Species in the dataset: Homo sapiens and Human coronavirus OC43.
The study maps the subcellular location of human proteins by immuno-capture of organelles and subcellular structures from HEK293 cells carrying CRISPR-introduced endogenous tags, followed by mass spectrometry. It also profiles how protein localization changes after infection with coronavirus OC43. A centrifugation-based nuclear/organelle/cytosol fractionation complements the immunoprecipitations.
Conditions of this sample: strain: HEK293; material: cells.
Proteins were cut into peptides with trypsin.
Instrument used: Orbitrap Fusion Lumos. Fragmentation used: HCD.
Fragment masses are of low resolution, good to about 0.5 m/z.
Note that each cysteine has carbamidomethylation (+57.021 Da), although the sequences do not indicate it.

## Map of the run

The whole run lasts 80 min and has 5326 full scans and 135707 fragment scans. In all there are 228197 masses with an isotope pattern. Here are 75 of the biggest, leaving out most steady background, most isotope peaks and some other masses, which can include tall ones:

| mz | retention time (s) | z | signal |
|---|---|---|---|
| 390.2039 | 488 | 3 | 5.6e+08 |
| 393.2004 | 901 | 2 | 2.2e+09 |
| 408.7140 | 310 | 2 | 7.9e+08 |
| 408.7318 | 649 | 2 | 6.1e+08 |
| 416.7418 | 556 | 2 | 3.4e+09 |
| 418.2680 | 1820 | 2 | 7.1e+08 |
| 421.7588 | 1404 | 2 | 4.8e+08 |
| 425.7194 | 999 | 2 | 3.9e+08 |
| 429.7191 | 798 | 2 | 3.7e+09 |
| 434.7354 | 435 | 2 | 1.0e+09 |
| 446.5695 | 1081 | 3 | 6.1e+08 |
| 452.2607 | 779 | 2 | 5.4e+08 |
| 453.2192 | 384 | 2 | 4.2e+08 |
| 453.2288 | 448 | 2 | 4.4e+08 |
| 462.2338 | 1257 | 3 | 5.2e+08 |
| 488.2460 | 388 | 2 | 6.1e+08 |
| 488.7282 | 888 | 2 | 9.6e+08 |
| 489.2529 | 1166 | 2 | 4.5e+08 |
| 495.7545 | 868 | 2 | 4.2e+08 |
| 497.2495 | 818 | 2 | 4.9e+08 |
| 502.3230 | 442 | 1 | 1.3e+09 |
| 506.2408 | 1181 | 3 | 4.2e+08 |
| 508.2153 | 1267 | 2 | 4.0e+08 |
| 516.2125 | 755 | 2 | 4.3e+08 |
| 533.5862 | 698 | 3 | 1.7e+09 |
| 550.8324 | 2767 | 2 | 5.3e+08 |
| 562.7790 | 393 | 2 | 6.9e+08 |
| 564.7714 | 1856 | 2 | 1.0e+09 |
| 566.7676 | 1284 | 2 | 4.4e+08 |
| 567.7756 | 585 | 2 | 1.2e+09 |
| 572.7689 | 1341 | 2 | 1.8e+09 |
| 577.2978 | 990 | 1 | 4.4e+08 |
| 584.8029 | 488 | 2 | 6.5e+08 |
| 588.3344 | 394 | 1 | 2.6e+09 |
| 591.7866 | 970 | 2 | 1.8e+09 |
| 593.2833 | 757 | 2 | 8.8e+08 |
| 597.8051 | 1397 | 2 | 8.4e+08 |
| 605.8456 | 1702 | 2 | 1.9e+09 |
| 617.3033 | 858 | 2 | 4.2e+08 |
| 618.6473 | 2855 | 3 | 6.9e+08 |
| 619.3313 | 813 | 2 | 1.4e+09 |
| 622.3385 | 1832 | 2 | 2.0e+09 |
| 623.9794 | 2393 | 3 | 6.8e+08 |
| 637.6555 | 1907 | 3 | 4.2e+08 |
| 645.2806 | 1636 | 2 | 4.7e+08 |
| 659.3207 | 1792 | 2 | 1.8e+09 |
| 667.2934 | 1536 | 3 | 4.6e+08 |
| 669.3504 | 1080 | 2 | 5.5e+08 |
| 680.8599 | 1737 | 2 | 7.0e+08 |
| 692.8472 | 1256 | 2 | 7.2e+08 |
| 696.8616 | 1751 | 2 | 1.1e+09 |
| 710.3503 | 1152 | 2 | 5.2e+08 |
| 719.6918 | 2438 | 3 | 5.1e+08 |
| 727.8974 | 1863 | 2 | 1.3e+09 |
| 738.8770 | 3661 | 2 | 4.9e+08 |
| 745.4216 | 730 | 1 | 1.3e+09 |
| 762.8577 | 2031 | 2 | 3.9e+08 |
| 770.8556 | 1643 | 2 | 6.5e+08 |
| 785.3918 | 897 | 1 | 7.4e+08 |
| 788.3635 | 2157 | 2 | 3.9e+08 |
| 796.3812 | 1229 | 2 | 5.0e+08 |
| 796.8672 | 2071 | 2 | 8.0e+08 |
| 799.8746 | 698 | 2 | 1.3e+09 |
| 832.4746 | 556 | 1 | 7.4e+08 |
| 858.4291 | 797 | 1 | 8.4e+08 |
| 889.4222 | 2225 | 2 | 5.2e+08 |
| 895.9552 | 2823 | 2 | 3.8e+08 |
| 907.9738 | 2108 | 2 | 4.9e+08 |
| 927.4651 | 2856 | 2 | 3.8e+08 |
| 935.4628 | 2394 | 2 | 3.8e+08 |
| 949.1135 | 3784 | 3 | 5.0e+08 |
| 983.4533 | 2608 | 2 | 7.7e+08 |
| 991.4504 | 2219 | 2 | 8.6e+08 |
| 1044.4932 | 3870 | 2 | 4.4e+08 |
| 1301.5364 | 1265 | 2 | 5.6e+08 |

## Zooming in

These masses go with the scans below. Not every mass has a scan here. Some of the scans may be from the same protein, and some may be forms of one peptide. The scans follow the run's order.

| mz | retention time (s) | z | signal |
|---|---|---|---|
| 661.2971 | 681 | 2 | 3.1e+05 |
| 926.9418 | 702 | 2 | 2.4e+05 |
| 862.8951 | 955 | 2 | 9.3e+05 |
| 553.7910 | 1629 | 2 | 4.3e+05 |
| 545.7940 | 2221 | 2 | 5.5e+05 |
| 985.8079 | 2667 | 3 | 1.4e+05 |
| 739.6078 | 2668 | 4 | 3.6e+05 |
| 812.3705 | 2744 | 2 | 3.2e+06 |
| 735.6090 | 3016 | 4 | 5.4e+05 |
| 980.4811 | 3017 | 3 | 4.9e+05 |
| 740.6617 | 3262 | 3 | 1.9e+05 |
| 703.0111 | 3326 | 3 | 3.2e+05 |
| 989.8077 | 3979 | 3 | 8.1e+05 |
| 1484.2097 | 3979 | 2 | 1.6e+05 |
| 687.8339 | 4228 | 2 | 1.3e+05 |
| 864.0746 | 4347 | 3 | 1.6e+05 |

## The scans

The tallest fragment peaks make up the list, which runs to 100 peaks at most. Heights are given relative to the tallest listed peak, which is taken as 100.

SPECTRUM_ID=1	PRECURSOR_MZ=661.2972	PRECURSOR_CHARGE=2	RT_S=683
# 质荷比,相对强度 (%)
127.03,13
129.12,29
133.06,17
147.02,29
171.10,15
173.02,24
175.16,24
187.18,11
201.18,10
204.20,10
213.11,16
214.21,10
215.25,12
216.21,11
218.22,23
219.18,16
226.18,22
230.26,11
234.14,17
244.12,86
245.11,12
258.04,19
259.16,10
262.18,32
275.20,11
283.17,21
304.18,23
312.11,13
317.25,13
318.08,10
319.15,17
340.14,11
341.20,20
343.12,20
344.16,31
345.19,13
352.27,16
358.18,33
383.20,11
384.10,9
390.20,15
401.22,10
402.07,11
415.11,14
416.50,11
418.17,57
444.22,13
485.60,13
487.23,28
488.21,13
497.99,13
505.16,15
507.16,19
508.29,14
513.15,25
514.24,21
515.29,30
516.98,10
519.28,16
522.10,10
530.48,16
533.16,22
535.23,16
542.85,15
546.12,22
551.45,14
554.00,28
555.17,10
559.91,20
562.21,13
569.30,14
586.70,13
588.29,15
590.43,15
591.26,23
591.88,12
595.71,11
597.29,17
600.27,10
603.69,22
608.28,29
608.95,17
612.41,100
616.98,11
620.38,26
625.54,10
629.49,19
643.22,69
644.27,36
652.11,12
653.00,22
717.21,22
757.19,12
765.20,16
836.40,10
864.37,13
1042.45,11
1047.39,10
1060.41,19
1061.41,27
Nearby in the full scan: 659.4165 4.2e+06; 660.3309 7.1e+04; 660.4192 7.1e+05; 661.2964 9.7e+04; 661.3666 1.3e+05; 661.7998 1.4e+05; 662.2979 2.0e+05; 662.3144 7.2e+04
Assignment: CTSESHLSCLK, 75%
Fragment assignments: 129.12 y1-18; 133.06 a1; 147.02 y1; 234.14 a2; 244.12 b2-18; 262.18 b2; 507.16 y4; 620.38 y5; 1060.41 y9

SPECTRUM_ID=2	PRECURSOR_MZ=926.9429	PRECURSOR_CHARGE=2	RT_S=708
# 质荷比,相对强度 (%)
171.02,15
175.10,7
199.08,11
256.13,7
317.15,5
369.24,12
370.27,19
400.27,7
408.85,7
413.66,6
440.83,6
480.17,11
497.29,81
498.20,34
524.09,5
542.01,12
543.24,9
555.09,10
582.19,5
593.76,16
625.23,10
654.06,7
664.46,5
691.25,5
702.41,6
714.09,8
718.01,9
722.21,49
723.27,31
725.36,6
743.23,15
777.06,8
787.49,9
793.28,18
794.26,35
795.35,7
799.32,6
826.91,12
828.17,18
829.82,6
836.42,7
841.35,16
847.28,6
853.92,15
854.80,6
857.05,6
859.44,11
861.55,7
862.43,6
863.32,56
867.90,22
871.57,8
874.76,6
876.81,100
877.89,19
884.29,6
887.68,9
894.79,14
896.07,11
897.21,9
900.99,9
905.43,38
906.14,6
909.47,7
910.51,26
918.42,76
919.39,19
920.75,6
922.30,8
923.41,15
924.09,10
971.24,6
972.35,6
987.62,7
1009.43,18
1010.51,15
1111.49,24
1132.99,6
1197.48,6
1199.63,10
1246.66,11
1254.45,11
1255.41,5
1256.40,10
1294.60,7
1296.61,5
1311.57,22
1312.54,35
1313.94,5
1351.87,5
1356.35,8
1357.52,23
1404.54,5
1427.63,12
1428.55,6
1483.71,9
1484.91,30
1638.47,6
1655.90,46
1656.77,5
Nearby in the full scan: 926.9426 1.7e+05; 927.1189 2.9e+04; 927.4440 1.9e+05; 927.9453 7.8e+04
Assignment: TPGNGDGGSTSEAPQPPRK, 99%
Fragment assignments: 171.02 a2; 199.08 b2; 256.13 b3; 370.27 b4; 400.27 y3; 480.17 y4-17; 497.29 y4; 498.20 y4 iso1; 524.09 b6-18; 542.01 b6; 582.19 b7-17; 625.23 y5; 722.21 y6; 725.36 b9-18; 743.23 b9; 793.28 y7; 799.32 y16(2+); 828.17 y17(2+); 853.92 b18(2+); 876.81 y18(2+); 905.43 y8-17; 922.30 y8; 1009.43 y9; 1010.51 y9 iso1; 1197.48 y11; 1254.45 y12; 1255.41 y12 iso1; 1294.60 y13-17; 1311.57 y13; 1356.35 b15; 1483.71 y15

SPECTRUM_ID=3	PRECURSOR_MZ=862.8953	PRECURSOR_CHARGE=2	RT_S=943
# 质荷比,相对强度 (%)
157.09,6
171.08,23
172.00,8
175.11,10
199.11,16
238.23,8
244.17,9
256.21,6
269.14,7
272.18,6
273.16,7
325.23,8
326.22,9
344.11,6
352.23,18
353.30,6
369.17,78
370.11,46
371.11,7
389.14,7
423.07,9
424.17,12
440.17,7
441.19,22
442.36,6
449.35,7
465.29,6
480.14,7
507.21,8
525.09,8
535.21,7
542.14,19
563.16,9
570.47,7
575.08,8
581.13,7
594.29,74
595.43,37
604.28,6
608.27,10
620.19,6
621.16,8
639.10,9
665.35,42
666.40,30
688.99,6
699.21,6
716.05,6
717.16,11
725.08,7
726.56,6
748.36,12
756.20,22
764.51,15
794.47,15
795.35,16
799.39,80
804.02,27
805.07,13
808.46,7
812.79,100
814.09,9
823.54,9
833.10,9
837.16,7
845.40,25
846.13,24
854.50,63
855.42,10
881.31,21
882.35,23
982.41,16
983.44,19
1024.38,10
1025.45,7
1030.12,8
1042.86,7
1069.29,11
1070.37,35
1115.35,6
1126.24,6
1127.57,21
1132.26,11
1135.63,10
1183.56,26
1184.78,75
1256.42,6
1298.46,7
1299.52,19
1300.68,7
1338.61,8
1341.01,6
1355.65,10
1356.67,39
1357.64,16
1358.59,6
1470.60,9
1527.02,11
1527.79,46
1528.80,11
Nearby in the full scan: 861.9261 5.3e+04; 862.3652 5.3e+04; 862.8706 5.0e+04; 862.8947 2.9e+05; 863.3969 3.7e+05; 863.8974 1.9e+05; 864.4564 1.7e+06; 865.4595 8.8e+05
Against scan 2, this peptide measures about 128.10 Da lighter. Shared peaks include scan 2's b2, b3, b6 and b15. Moved by the same mass: that scan's y3 to 272.18 (y2 here), y4 to 369.17 (y3 here), y6 to 594.29 (y5 here), y7 to 665.35 (y6 here), y8 to 794.47 (y7 here).
Assignment: TPGNGDGGSTSEAPQPPR, 99%
Fragment assignments: 157.09 y1-18; 171.08 a2; 175.11 y1; 199.11 b2; 256.21 b3; 272.18 y2; 352.23 y3-17 or b4-18; 369.17 y3; 480.14 y4-17; 525.09 b6-17; 535.21 y10(2+); 542.14 b6; 581.13 b7-18; 594.29 y5; 595.43 y5 iso1; 639.10 b8-17; 665.35 y6; 794.47 y7; 812.79 y17(2+); 881.31 y8; 982.41 y9; 1183.56 y12; 1298.46 y13; 1338.61 b15-18 or y14-17; 1355.65 y14; 1356.67 b15; 1357.64 b15 iso1

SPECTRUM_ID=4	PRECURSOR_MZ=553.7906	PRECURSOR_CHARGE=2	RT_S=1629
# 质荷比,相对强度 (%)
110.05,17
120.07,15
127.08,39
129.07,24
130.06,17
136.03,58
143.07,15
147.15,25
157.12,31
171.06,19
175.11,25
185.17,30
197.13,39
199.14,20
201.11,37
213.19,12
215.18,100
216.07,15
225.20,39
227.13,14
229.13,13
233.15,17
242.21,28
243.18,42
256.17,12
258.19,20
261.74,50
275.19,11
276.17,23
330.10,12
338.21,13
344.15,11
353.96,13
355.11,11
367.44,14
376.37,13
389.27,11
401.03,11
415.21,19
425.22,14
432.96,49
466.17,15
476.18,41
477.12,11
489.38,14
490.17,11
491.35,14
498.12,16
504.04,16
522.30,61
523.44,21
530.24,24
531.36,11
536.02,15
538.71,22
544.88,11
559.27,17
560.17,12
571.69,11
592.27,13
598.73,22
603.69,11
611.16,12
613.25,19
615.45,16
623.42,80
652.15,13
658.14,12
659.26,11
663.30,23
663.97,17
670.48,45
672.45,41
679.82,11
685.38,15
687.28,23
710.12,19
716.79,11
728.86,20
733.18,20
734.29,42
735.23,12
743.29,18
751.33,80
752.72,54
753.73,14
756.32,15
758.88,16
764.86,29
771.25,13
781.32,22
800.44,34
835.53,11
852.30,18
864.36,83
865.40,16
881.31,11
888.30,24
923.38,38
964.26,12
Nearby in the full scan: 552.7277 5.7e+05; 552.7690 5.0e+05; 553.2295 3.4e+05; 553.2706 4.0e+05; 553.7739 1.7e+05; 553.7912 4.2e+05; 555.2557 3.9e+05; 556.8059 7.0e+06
Assignment: ELLQM(+15.99)SLEK, 99%
Fragment assignments: 129.07 y1-18; 147.15 y1; 215.18 a2; 225.20 b2-18; 243.18 b2; 276.17 y2; 338.21 b3-18; 376.37 y6(2+); 389.27 y3; 432.96 y7(2+); 476.18 y4; 477.12 y4 iso1; 544.88 parent-18(2+); 613.25 b5-18; 623.42 y5; 751.33 y6; 864.36 y7; 865.40 y7 iso1

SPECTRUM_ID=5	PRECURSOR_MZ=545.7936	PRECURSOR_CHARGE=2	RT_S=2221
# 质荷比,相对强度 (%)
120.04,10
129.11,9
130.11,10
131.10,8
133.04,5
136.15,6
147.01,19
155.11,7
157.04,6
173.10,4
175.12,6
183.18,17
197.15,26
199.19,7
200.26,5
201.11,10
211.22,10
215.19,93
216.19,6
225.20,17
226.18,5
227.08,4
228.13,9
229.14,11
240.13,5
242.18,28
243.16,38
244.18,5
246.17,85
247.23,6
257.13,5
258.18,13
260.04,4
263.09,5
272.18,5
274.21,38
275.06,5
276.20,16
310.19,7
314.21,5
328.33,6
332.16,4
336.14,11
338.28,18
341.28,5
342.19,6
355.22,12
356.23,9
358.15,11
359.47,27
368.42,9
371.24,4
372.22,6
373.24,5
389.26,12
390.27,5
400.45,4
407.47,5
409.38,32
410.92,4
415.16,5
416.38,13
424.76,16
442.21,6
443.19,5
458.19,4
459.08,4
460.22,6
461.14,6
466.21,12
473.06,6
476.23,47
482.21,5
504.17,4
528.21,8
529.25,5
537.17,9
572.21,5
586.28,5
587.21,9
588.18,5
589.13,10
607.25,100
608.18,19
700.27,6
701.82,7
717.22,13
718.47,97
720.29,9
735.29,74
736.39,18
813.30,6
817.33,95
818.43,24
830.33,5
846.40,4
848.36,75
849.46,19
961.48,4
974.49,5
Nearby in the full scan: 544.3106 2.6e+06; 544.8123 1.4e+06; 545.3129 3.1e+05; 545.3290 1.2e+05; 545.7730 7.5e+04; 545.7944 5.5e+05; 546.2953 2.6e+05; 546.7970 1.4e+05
Against scan 4, this peptide measures about 15.99 Da lighter. Shared peaks include scan 4's b2, y1, y2, y3 and y4. Moved by the same mass, divided by the ion's charge: that scan's y5 to 607.25, y6 to 735.29, y6(2+) to 368.42, y7 to 848.36, y7(2+) to 424.76.
Assignment: ELLQMSLEK, 99%
Fragment assignments: 129.11 y1-18; 147.01 y1; 215.19 a2; 243.16 b2; 258.18 y2-18; 276.20 y2; 368.42 y6(2+); 371.24 y3-18; 372.22 y3-17; 389.26 y3; 424.76 y7(2+); 458.19 y4-18; 466.21 b4-18; 476.23 y4; 607.25 y5; 608.18 y5 iso1; 735.29 y6; 736.39 y6 iso1; 830.33 y7-18; 848.36 y7; 849.46 y7 iso1; 961.48 y8

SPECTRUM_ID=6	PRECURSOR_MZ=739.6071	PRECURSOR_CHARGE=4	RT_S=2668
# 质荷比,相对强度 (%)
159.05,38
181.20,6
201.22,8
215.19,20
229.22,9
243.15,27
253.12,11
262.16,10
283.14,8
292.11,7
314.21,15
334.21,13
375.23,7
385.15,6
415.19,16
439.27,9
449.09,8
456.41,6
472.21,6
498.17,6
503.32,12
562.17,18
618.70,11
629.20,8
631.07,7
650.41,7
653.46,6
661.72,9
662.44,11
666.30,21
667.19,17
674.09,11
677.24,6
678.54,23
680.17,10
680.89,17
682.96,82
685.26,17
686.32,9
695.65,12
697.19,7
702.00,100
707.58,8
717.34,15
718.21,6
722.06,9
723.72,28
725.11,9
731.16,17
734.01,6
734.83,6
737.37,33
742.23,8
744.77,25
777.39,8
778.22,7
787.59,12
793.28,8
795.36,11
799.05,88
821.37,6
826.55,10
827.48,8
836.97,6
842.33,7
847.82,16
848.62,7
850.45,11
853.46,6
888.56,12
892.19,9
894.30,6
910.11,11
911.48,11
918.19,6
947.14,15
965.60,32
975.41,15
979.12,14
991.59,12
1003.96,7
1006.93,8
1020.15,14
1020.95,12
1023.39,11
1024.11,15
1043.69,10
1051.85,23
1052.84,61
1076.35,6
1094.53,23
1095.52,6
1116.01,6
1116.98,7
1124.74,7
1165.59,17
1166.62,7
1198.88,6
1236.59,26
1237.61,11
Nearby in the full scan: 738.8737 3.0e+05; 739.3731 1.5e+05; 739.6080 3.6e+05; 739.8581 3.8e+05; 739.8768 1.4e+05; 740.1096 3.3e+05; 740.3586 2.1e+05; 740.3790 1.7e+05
Assignment: LDWM(+15.99)YQGPGGM(+15.99)VNRDEYLLGRPIDK, 99%
Fragment assignments: 159.05 imm W; 229.22 b2; 262.16 y2; 375.23 y3; 415.19 b3; 456.41 y8(2+); 472.21 y4; 562.17 b4; 682.96 y18(3+); 685.26 y6; 686.32 y6 iso1; 702.00 y19(3+); 725.11 b5; 795.36 y13(2+); 799.05 y21(3+); 853.46 b6; 911.48 y8; 918.19 y15(2+); 975.41 y17(2+); 1023.39 y18(2+) or b17(2+); 1051.85 y19(2+); 1116.01 y20(2+)

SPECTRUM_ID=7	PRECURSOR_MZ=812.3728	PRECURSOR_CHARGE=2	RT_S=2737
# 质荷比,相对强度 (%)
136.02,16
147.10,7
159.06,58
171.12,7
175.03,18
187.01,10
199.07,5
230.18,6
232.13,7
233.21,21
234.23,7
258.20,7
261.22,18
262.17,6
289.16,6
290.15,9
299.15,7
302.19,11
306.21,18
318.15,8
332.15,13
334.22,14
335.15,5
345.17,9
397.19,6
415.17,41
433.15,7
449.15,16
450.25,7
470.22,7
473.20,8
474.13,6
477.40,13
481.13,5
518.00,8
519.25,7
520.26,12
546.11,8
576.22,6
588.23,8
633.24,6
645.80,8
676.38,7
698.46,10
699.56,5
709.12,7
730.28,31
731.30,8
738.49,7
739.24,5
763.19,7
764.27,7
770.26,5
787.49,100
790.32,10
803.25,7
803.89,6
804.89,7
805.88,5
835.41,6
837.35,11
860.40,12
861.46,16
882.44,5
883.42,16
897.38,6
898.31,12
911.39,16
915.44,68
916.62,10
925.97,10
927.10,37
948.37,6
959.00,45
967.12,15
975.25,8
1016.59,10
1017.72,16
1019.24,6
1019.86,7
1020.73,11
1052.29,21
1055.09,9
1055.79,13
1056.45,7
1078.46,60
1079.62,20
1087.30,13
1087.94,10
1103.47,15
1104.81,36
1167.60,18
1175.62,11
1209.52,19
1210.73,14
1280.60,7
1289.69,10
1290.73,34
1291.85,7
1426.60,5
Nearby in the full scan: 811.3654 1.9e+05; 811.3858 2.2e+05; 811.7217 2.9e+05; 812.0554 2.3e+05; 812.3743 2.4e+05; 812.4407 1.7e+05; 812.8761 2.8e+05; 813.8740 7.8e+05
Assignment: LDWMYQGPGGMVNR, 99%
Fragment assignments: 136.02 imm Y; 159.06 imm W; 175.03 y1; 289.16 y2; 397.19 b3-18; 415.17 b3; 519.25 y4; 546.11 b4; 576.22 y5; 633.24 y6; 698.46 y12(2+); 730.28 y7; 731.30 y7 iso1; 770.26 y8-17; 787.49 y8; 837.35 b6; 897.38 y9-18; 915.44 y9; 916.62 y9 iso1; 1078.46 y10; 1079.62 y10 iso1; 1209.52 y11

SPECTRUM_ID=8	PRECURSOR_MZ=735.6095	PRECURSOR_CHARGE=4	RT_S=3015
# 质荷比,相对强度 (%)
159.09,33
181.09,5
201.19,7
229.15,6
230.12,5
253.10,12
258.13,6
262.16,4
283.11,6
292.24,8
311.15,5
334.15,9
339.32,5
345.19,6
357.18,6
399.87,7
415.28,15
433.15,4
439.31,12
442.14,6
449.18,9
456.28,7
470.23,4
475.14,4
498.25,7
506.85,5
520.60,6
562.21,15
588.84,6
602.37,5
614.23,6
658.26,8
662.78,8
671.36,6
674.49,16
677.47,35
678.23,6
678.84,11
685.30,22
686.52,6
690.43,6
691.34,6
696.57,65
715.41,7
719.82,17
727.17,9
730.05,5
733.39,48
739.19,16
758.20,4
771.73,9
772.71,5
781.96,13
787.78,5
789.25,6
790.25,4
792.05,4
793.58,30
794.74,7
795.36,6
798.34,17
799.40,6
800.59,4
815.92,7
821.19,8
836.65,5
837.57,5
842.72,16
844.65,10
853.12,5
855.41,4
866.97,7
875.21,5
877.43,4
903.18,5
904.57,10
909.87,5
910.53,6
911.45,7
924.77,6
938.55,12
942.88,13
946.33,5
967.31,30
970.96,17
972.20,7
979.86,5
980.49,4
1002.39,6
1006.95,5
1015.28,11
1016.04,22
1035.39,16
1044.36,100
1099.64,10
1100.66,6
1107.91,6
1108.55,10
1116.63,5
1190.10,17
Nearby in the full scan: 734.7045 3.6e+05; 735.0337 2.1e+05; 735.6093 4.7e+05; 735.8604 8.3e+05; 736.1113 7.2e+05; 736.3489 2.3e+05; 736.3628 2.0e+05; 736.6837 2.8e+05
Compared with scan 6, the neutral mass is about 15.99 Da lighter. Shared peaks include scan 6's b2, b3, b4, y2, y6 and y8. Shifted by that mass, divided by the ion's charge: scan 6's y17(2+) to 967.31, y18(3+) to 677.47, y19(3+) to 696.57, y21(3+) to 793.58.
Assignment: LDWM(+15.99)YQGPGGMVNRDEYLLGRPIDK, 99%
Fragment assignments: 159.09 imm W; 229.15 b2; 262.16 y2; 357.18 y3-18; 415.28 b3; 562.21 b4; 677.47 y18(3+); 685.30 y6; 696.57 y19(3+); 733.39 b13(2+); 739.19 y20(3+); 793.58 y21(3+); 798.34 y7; 799.40 y7 iso1; 842.72 y22(3+); 844.65 y14(2+); 904.57 y23(3+); 911.45 y8; 938.55 y16(2+); 942.88 y24(3+); 967.31 y17(2+); 1015.28 b17(2+) or y18(2+); 1044.36 y19(2+); 1108.55 y20(2+)

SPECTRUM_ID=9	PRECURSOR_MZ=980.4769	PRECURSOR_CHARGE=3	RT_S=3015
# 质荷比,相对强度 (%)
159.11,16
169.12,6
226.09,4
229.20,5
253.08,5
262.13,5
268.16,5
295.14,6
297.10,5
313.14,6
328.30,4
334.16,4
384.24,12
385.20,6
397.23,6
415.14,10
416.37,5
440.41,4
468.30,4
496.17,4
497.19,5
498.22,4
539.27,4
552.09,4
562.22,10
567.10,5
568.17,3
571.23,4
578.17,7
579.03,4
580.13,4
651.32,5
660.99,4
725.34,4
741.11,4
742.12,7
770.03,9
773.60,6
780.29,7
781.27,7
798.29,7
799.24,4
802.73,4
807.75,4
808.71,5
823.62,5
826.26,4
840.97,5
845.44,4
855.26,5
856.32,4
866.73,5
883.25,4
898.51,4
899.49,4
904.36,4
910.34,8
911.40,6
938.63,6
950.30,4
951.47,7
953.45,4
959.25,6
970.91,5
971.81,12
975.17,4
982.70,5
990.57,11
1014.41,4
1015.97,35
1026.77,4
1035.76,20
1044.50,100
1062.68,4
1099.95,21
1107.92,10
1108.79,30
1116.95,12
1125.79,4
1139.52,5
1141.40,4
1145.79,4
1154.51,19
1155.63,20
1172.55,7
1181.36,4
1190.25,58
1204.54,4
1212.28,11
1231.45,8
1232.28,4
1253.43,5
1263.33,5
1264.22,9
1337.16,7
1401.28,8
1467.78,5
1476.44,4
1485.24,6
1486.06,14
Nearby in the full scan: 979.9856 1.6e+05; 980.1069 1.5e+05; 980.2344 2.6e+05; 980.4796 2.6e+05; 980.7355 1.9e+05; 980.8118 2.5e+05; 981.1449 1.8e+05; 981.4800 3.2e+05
Same neutral mass as scan 8, in a different charge state and at about the same time. The peaks in common include that scan's b2, b3, b4, y2, y16(2+) and y19(2+).
Assignment: LDWM(+15.99)YQGPGGMVNRDEYLLGRPIDK, 90%
Fragment assignments: 159.11 imm W; 229.20 b2; 262.13 y2; 415.14 b3; 562.22 b4; 725.34 b5; 910.34 b7; 938.63 y16(2+); 990.57 b8-17; 1015.97 y18(2+); 1044.50 y19(2+); 1107.92 y20(2+); 1263.33 y22(2+)

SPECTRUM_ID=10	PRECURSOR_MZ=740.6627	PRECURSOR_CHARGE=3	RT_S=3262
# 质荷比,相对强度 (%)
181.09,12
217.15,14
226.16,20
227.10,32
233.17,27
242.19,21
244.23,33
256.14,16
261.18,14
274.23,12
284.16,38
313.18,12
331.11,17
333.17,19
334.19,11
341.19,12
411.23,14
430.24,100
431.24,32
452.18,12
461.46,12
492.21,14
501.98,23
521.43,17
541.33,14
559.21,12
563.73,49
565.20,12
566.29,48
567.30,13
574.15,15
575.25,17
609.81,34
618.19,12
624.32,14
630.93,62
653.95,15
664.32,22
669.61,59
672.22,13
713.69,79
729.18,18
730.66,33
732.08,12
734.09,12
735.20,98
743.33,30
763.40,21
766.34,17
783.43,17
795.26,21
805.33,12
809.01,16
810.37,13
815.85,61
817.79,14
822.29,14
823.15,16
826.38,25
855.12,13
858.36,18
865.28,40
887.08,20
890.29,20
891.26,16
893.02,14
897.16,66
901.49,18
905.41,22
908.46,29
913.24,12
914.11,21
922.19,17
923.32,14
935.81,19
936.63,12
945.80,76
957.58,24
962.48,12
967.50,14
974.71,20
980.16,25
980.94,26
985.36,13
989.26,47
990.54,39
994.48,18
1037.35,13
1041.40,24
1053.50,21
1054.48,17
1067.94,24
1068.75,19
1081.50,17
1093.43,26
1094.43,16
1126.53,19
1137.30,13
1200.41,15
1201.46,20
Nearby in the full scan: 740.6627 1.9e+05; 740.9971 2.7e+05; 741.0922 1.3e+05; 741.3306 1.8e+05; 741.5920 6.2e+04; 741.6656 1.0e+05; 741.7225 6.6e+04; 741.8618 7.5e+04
Assignment: QDSPYYEHFYM(+15.99)ALEPWK, 99%
Fragment assignments: 227.10 b2-17; 244.23 b2; 331.11 b3; 333.17 y2; 430.24 y3; 431.24 y3 iso1; 559.21 y4; 630.93 y14(3+); 669.61 y10(2+); 672.22 y5; 734.09 y11(2+); 743.33 y6; 815.85 y12(2+); 865.28 b7-18; 890.29 y7; 897.16 y13(2+); 945.80 y14(2+); 989.26 y15(2+); 1053.50 y8; 1054.48 y8 iso1

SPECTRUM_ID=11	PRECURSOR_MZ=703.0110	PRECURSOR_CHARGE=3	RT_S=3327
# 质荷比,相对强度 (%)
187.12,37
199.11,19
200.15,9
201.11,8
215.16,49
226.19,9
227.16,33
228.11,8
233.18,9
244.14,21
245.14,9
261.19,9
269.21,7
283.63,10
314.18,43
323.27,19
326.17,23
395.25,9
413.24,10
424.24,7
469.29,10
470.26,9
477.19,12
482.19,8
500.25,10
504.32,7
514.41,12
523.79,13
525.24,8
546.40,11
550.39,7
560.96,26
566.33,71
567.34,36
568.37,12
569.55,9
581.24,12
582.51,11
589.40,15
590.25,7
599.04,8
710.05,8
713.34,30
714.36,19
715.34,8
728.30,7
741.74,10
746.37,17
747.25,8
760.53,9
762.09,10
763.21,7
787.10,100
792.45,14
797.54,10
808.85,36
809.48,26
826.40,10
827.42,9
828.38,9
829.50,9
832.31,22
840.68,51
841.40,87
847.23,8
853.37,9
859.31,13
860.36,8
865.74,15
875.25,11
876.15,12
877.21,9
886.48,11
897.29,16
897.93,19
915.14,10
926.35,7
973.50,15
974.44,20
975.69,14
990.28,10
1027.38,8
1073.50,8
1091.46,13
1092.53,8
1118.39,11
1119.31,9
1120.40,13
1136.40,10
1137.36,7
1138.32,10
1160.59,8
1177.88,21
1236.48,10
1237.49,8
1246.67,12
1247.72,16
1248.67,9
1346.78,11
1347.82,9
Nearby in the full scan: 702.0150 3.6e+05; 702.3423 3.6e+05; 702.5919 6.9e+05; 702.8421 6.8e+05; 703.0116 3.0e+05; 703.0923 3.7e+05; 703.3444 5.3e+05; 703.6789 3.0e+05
Assignment: DVVLPTYDITHSMLEAM(+15.99)R, 60% / DVVLPTYDITHSM(+15.99)LEAMR, 40%
Too few site-determining ions to place the modification firmly.
Fragment assignments for the first candidate: 187.12 a2; 215.16 b2; 314.18 b3; 504.32 y4-18; 546.40 y9(2+); 550.39 b10-18(2+); 792.45 y13(2+); 840.68 y14(2+); 853.37 y7; 990.28 y8; 1091.46 y9; 1092.53 y9 iso1

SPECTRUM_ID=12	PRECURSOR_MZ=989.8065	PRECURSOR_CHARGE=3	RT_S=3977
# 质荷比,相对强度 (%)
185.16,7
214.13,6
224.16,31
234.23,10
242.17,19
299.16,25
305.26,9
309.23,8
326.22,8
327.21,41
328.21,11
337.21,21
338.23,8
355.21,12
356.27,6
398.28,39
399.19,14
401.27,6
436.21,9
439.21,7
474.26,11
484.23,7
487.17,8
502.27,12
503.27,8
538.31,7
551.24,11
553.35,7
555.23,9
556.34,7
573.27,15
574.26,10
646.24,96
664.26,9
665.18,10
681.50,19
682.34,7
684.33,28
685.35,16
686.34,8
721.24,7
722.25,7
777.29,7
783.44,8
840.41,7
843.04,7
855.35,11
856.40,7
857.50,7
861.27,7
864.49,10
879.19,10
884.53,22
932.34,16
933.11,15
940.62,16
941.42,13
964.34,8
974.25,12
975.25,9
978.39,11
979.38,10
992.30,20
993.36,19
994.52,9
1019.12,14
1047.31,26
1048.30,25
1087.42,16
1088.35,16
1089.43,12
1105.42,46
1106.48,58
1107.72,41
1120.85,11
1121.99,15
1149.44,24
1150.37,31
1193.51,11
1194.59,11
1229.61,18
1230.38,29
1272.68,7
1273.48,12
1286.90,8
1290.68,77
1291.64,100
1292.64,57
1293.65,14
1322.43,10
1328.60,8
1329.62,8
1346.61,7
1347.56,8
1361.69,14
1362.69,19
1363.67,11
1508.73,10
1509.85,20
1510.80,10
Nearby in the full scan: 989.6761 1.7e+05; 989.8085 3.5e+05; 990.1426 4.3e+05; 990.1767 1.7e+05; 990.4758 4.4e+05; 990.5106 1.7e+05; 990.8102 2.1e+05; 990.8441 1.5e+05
Assignment: EAGCSSETGLLPGSIFAPSGANSLLDMASK, 99%
Fragment assignments: 234.23 y2; 305.26 y3; 436.21 y4; 487.17 b5-18; 551.24 y5; 646.24 y13(2+) or y6-18; 664.26 y6; 681.50 y14(2+); 721.24 b7; 777.29 y7; 855.35 y17(2+); 861.27 b9-18; 864.49 y8; 879.19 b9; 932.34 y19(2+); 964.34 a10; 974.25 b10-18; 975.25 b10-18 iso1; 978.39 y9; 992.30 b10; 1105.42 b11; 1106.48 y11; 1193.51 y12; 1272.68 y13-18; 1273.48 y13-17; 1290.68 y13; 1328.60 b14-18; 1346.61 b14; 1361.69 y14; 1508.73 y15

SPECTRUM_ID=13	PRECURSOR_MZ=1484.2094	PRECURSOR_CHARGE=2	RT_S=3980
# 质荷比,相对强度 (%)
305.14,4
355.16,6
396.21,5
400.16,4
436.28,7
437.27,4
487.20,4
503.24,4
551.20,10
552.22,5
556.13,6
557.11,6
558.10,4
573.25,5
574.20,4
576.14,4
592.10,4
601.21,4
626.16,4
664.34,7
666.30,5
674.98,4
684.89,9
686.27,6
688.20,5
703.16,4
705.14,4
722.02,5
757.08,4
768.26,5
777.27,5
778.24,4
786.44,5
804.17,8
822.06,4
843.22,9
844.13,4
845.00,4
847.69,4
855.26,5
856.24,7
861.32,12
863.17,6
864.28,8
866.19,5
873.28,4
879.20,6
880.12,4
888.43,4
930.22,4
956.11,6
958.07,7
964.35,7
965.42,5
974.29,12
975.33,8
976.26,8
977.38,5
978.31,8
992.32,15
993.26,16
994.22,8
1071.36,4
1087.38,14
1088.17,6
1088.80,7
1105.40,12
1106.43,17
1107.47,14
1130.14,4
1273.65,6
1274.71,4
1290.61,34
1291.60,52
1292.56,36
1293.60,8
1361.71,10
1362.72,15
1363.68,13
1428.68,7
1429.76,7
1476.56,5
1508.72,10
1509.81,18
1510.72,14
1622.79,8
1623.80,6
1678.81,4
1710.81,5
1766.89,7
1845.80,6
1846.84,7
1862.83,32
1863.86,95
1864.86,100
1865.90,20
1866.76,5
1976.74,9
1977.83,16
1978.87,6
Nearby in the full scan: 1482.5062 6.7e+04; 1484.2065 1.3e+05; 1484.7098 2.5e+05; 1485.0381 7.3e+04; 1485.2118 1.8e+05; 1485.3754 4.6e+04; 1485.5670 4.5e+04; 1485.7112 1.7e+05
Same neutral mass as scan 12, at another charge and at about the same time. Shared peaks include scan 12's y6, y7, y8, y9, y11, y13, y14 and y15.
Assignment: EAGCSSETGLLPGSIFAPSGANSLLDMASK, 99%
Fragment assignments: 305.14 y3; 400.16 b4-18; 436.28 y4; 487.20 b5-18; 551.20 y5; 552.22 y5 iso1; 592.10 b6; 664.34 y6; 703.16 b7-18; 777.27 y7; 804.17 b8-18; 861.32 b9-18; 864.28 y8; 879.20 b9; 880.12 b9 iso1; 964.35 a10; 974.29 b10-18; 978.31 y9; 992.32 b10; 1087.38 b11-18; 1105.40 b11; 1106.43 y11; 1107.47 y11 iso1; 1290.61 y13; 1361.71 y14; 1508.72 y15; 1845.80 y19-17; 1846.84 y19-17 iso1; 1862.83 y19

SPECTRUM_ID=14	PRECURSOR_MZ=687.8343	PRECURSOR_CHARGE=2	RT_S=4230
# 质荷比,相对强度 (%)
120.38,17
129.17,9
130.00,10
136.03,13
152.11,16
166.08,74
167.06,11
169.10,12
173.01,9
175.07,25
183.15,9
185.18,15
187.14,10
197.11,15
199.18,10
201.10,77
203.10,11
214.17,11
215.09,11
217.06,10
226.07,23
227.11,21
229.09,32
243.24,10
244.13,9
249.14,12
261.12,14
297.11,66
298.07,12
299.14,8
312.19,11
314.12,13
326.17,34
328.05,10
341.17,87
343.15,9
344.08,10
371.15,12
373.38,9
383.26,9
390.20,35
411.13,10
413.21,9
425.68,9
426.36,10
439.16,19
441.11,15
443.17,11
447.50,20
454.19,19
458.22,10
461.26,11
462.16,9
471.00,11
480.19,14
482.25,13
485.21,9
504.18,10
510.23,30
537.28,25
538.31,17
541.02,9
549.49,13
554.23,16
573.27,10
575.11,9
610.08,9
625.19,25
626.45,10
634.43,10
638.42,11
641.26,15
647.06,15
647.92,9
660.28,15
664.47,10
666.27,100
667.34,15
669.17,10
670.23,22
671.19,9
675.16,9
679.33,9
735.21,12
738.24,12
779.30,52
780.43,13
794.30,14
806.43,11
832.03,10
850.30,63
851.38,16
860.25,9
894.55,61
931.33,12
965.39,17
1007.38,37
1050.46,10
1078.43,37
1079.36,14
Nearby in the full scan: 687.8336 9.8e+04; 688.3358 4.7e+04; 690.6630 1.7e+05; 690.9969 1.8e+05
Assignment: DLPQDPVELAMF, 99%
Fragment assignments: 166.08 y1; 201.10 a2; 229.09 b2; 297.11 y2; 326.17 b3; 454.19 b4; 666.27 b6; 667.34 b6 iso1; 806.43 y7; 1007.38 b9; 1078.43 b10; 1079.36 b10 iso1

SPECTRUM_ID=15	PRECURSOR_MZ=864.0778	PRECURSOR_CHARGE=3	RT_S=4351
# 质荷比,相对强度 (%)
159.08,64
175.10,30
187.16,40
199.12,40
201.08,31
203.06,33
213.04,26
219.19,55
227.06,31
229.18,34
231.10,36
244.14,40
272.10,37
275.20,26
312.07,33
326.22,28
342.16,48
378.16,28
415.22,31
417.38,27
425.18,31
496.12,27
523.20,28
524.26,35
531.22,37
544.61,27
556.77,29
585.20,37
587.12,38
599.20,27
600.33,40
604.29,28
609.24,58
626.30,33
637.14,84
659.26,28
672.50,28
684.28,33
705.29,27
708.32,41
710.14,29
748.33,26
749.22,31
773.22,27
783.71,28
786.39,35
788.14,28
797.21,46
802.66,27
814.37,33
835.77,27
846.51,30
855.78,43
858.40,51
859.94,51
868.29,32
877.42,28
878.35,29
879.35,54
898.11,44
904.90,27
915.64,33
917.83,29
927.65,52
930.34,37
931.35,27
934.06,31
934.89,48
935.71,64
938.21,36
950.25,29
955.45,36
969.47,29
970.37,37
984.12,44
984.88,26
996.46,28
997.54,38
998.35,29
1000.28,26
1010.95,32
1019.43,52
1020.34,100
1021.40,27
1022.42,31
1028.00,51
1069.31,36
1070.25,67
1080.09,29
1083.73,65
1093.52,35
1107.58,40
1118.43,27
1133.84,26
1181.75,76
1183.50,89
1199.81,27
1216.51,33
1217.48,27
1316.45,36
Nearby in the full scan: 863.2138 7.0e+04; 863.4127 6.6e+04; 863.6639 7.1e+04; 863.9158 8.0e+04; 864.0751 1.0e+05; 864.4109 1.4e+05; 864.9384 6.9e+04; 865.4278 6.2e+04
Assignment: no peptide assigned

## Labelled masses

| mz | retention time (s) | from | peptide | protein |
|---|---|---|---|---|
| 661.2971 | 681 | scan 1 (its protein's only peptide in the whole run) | CTSESHLSCLK (uncertain) | ODF2L, if the peptide is right (rests on one peptide) |
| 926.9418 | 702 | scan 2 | TPGNGDGGSTSEAPQPPRK | MORF4L2 |
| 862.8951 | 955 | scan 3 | TPGNGDGGSTSEAPQPPR | MORF4L2 |
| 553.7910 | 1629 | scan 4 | ELLQM(+15.99)SLEK | CWC25 |
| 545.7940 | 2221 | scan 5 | ELLQMSLEK | CWC25 |
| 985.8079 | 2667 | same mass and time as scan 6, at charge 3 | LDWM(+15.99)YQGPGGM(+15.99)VNRDEYLLGRPIDK | CWC25 |
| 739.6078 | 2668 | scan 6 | LDWM(+15.99)YQGPGGM(+15.99)VNRDEYLLGRPIDK | CWC25 |
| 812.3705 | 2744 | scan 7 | LDWMYQGPGGMVNR | CWC25 |
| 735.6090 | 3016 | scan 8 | LDWM(+15.99)YQGPGGMVNRDEYLLGRPIDK | CWC25 |
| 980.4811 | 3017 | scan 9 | LDWM(+15.99)YQGPGGMVNRDEYLLGRPIDK | CWC25 |
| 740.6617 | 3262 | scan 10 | QDSPYYEHFYM(+15.99)ALEPWK | POGLUT3 |
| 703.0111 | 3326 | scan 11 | DVVLPTYDITHSMLEAM(+15.99)R (site uncertain) | POGLUT3 |
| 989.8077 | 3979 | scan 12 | EAGCSSETGLLPGSIFAPSGANSLLDMASK | CWC25 |
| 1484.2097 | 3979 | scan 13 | EAGCSSETGLLPGSIFAPSGANSLLDMASK | CWC25 |
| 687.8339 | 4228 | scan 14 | DLPQDPVELAMF | ECSIT |
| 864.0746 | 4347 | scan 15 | unknown | - |

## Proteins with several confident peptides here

- Scans 2 and 3: 2 peptides of Mortality factor 4-like protein 2 (MORF4L2, Q15014). These scans cover residues 82-100 of its 288 residues.
- Scans 4, 5, 6, 7, 8, 9, 12 and 13: 4 peptides of Pre-mRNA-splicing factor CWC25 homolog (CWC25, Q9NXE8). These scans cover residues 70-94, 104-133 and 165-173 of its 425 residues.
- Scans 10 and 11: 2 peptides of Protein O-glucosyltransferase 3 (POGLUT3, Q7Z4H8). These scans cover residues 270-287 and 395-411 of its 507 residues.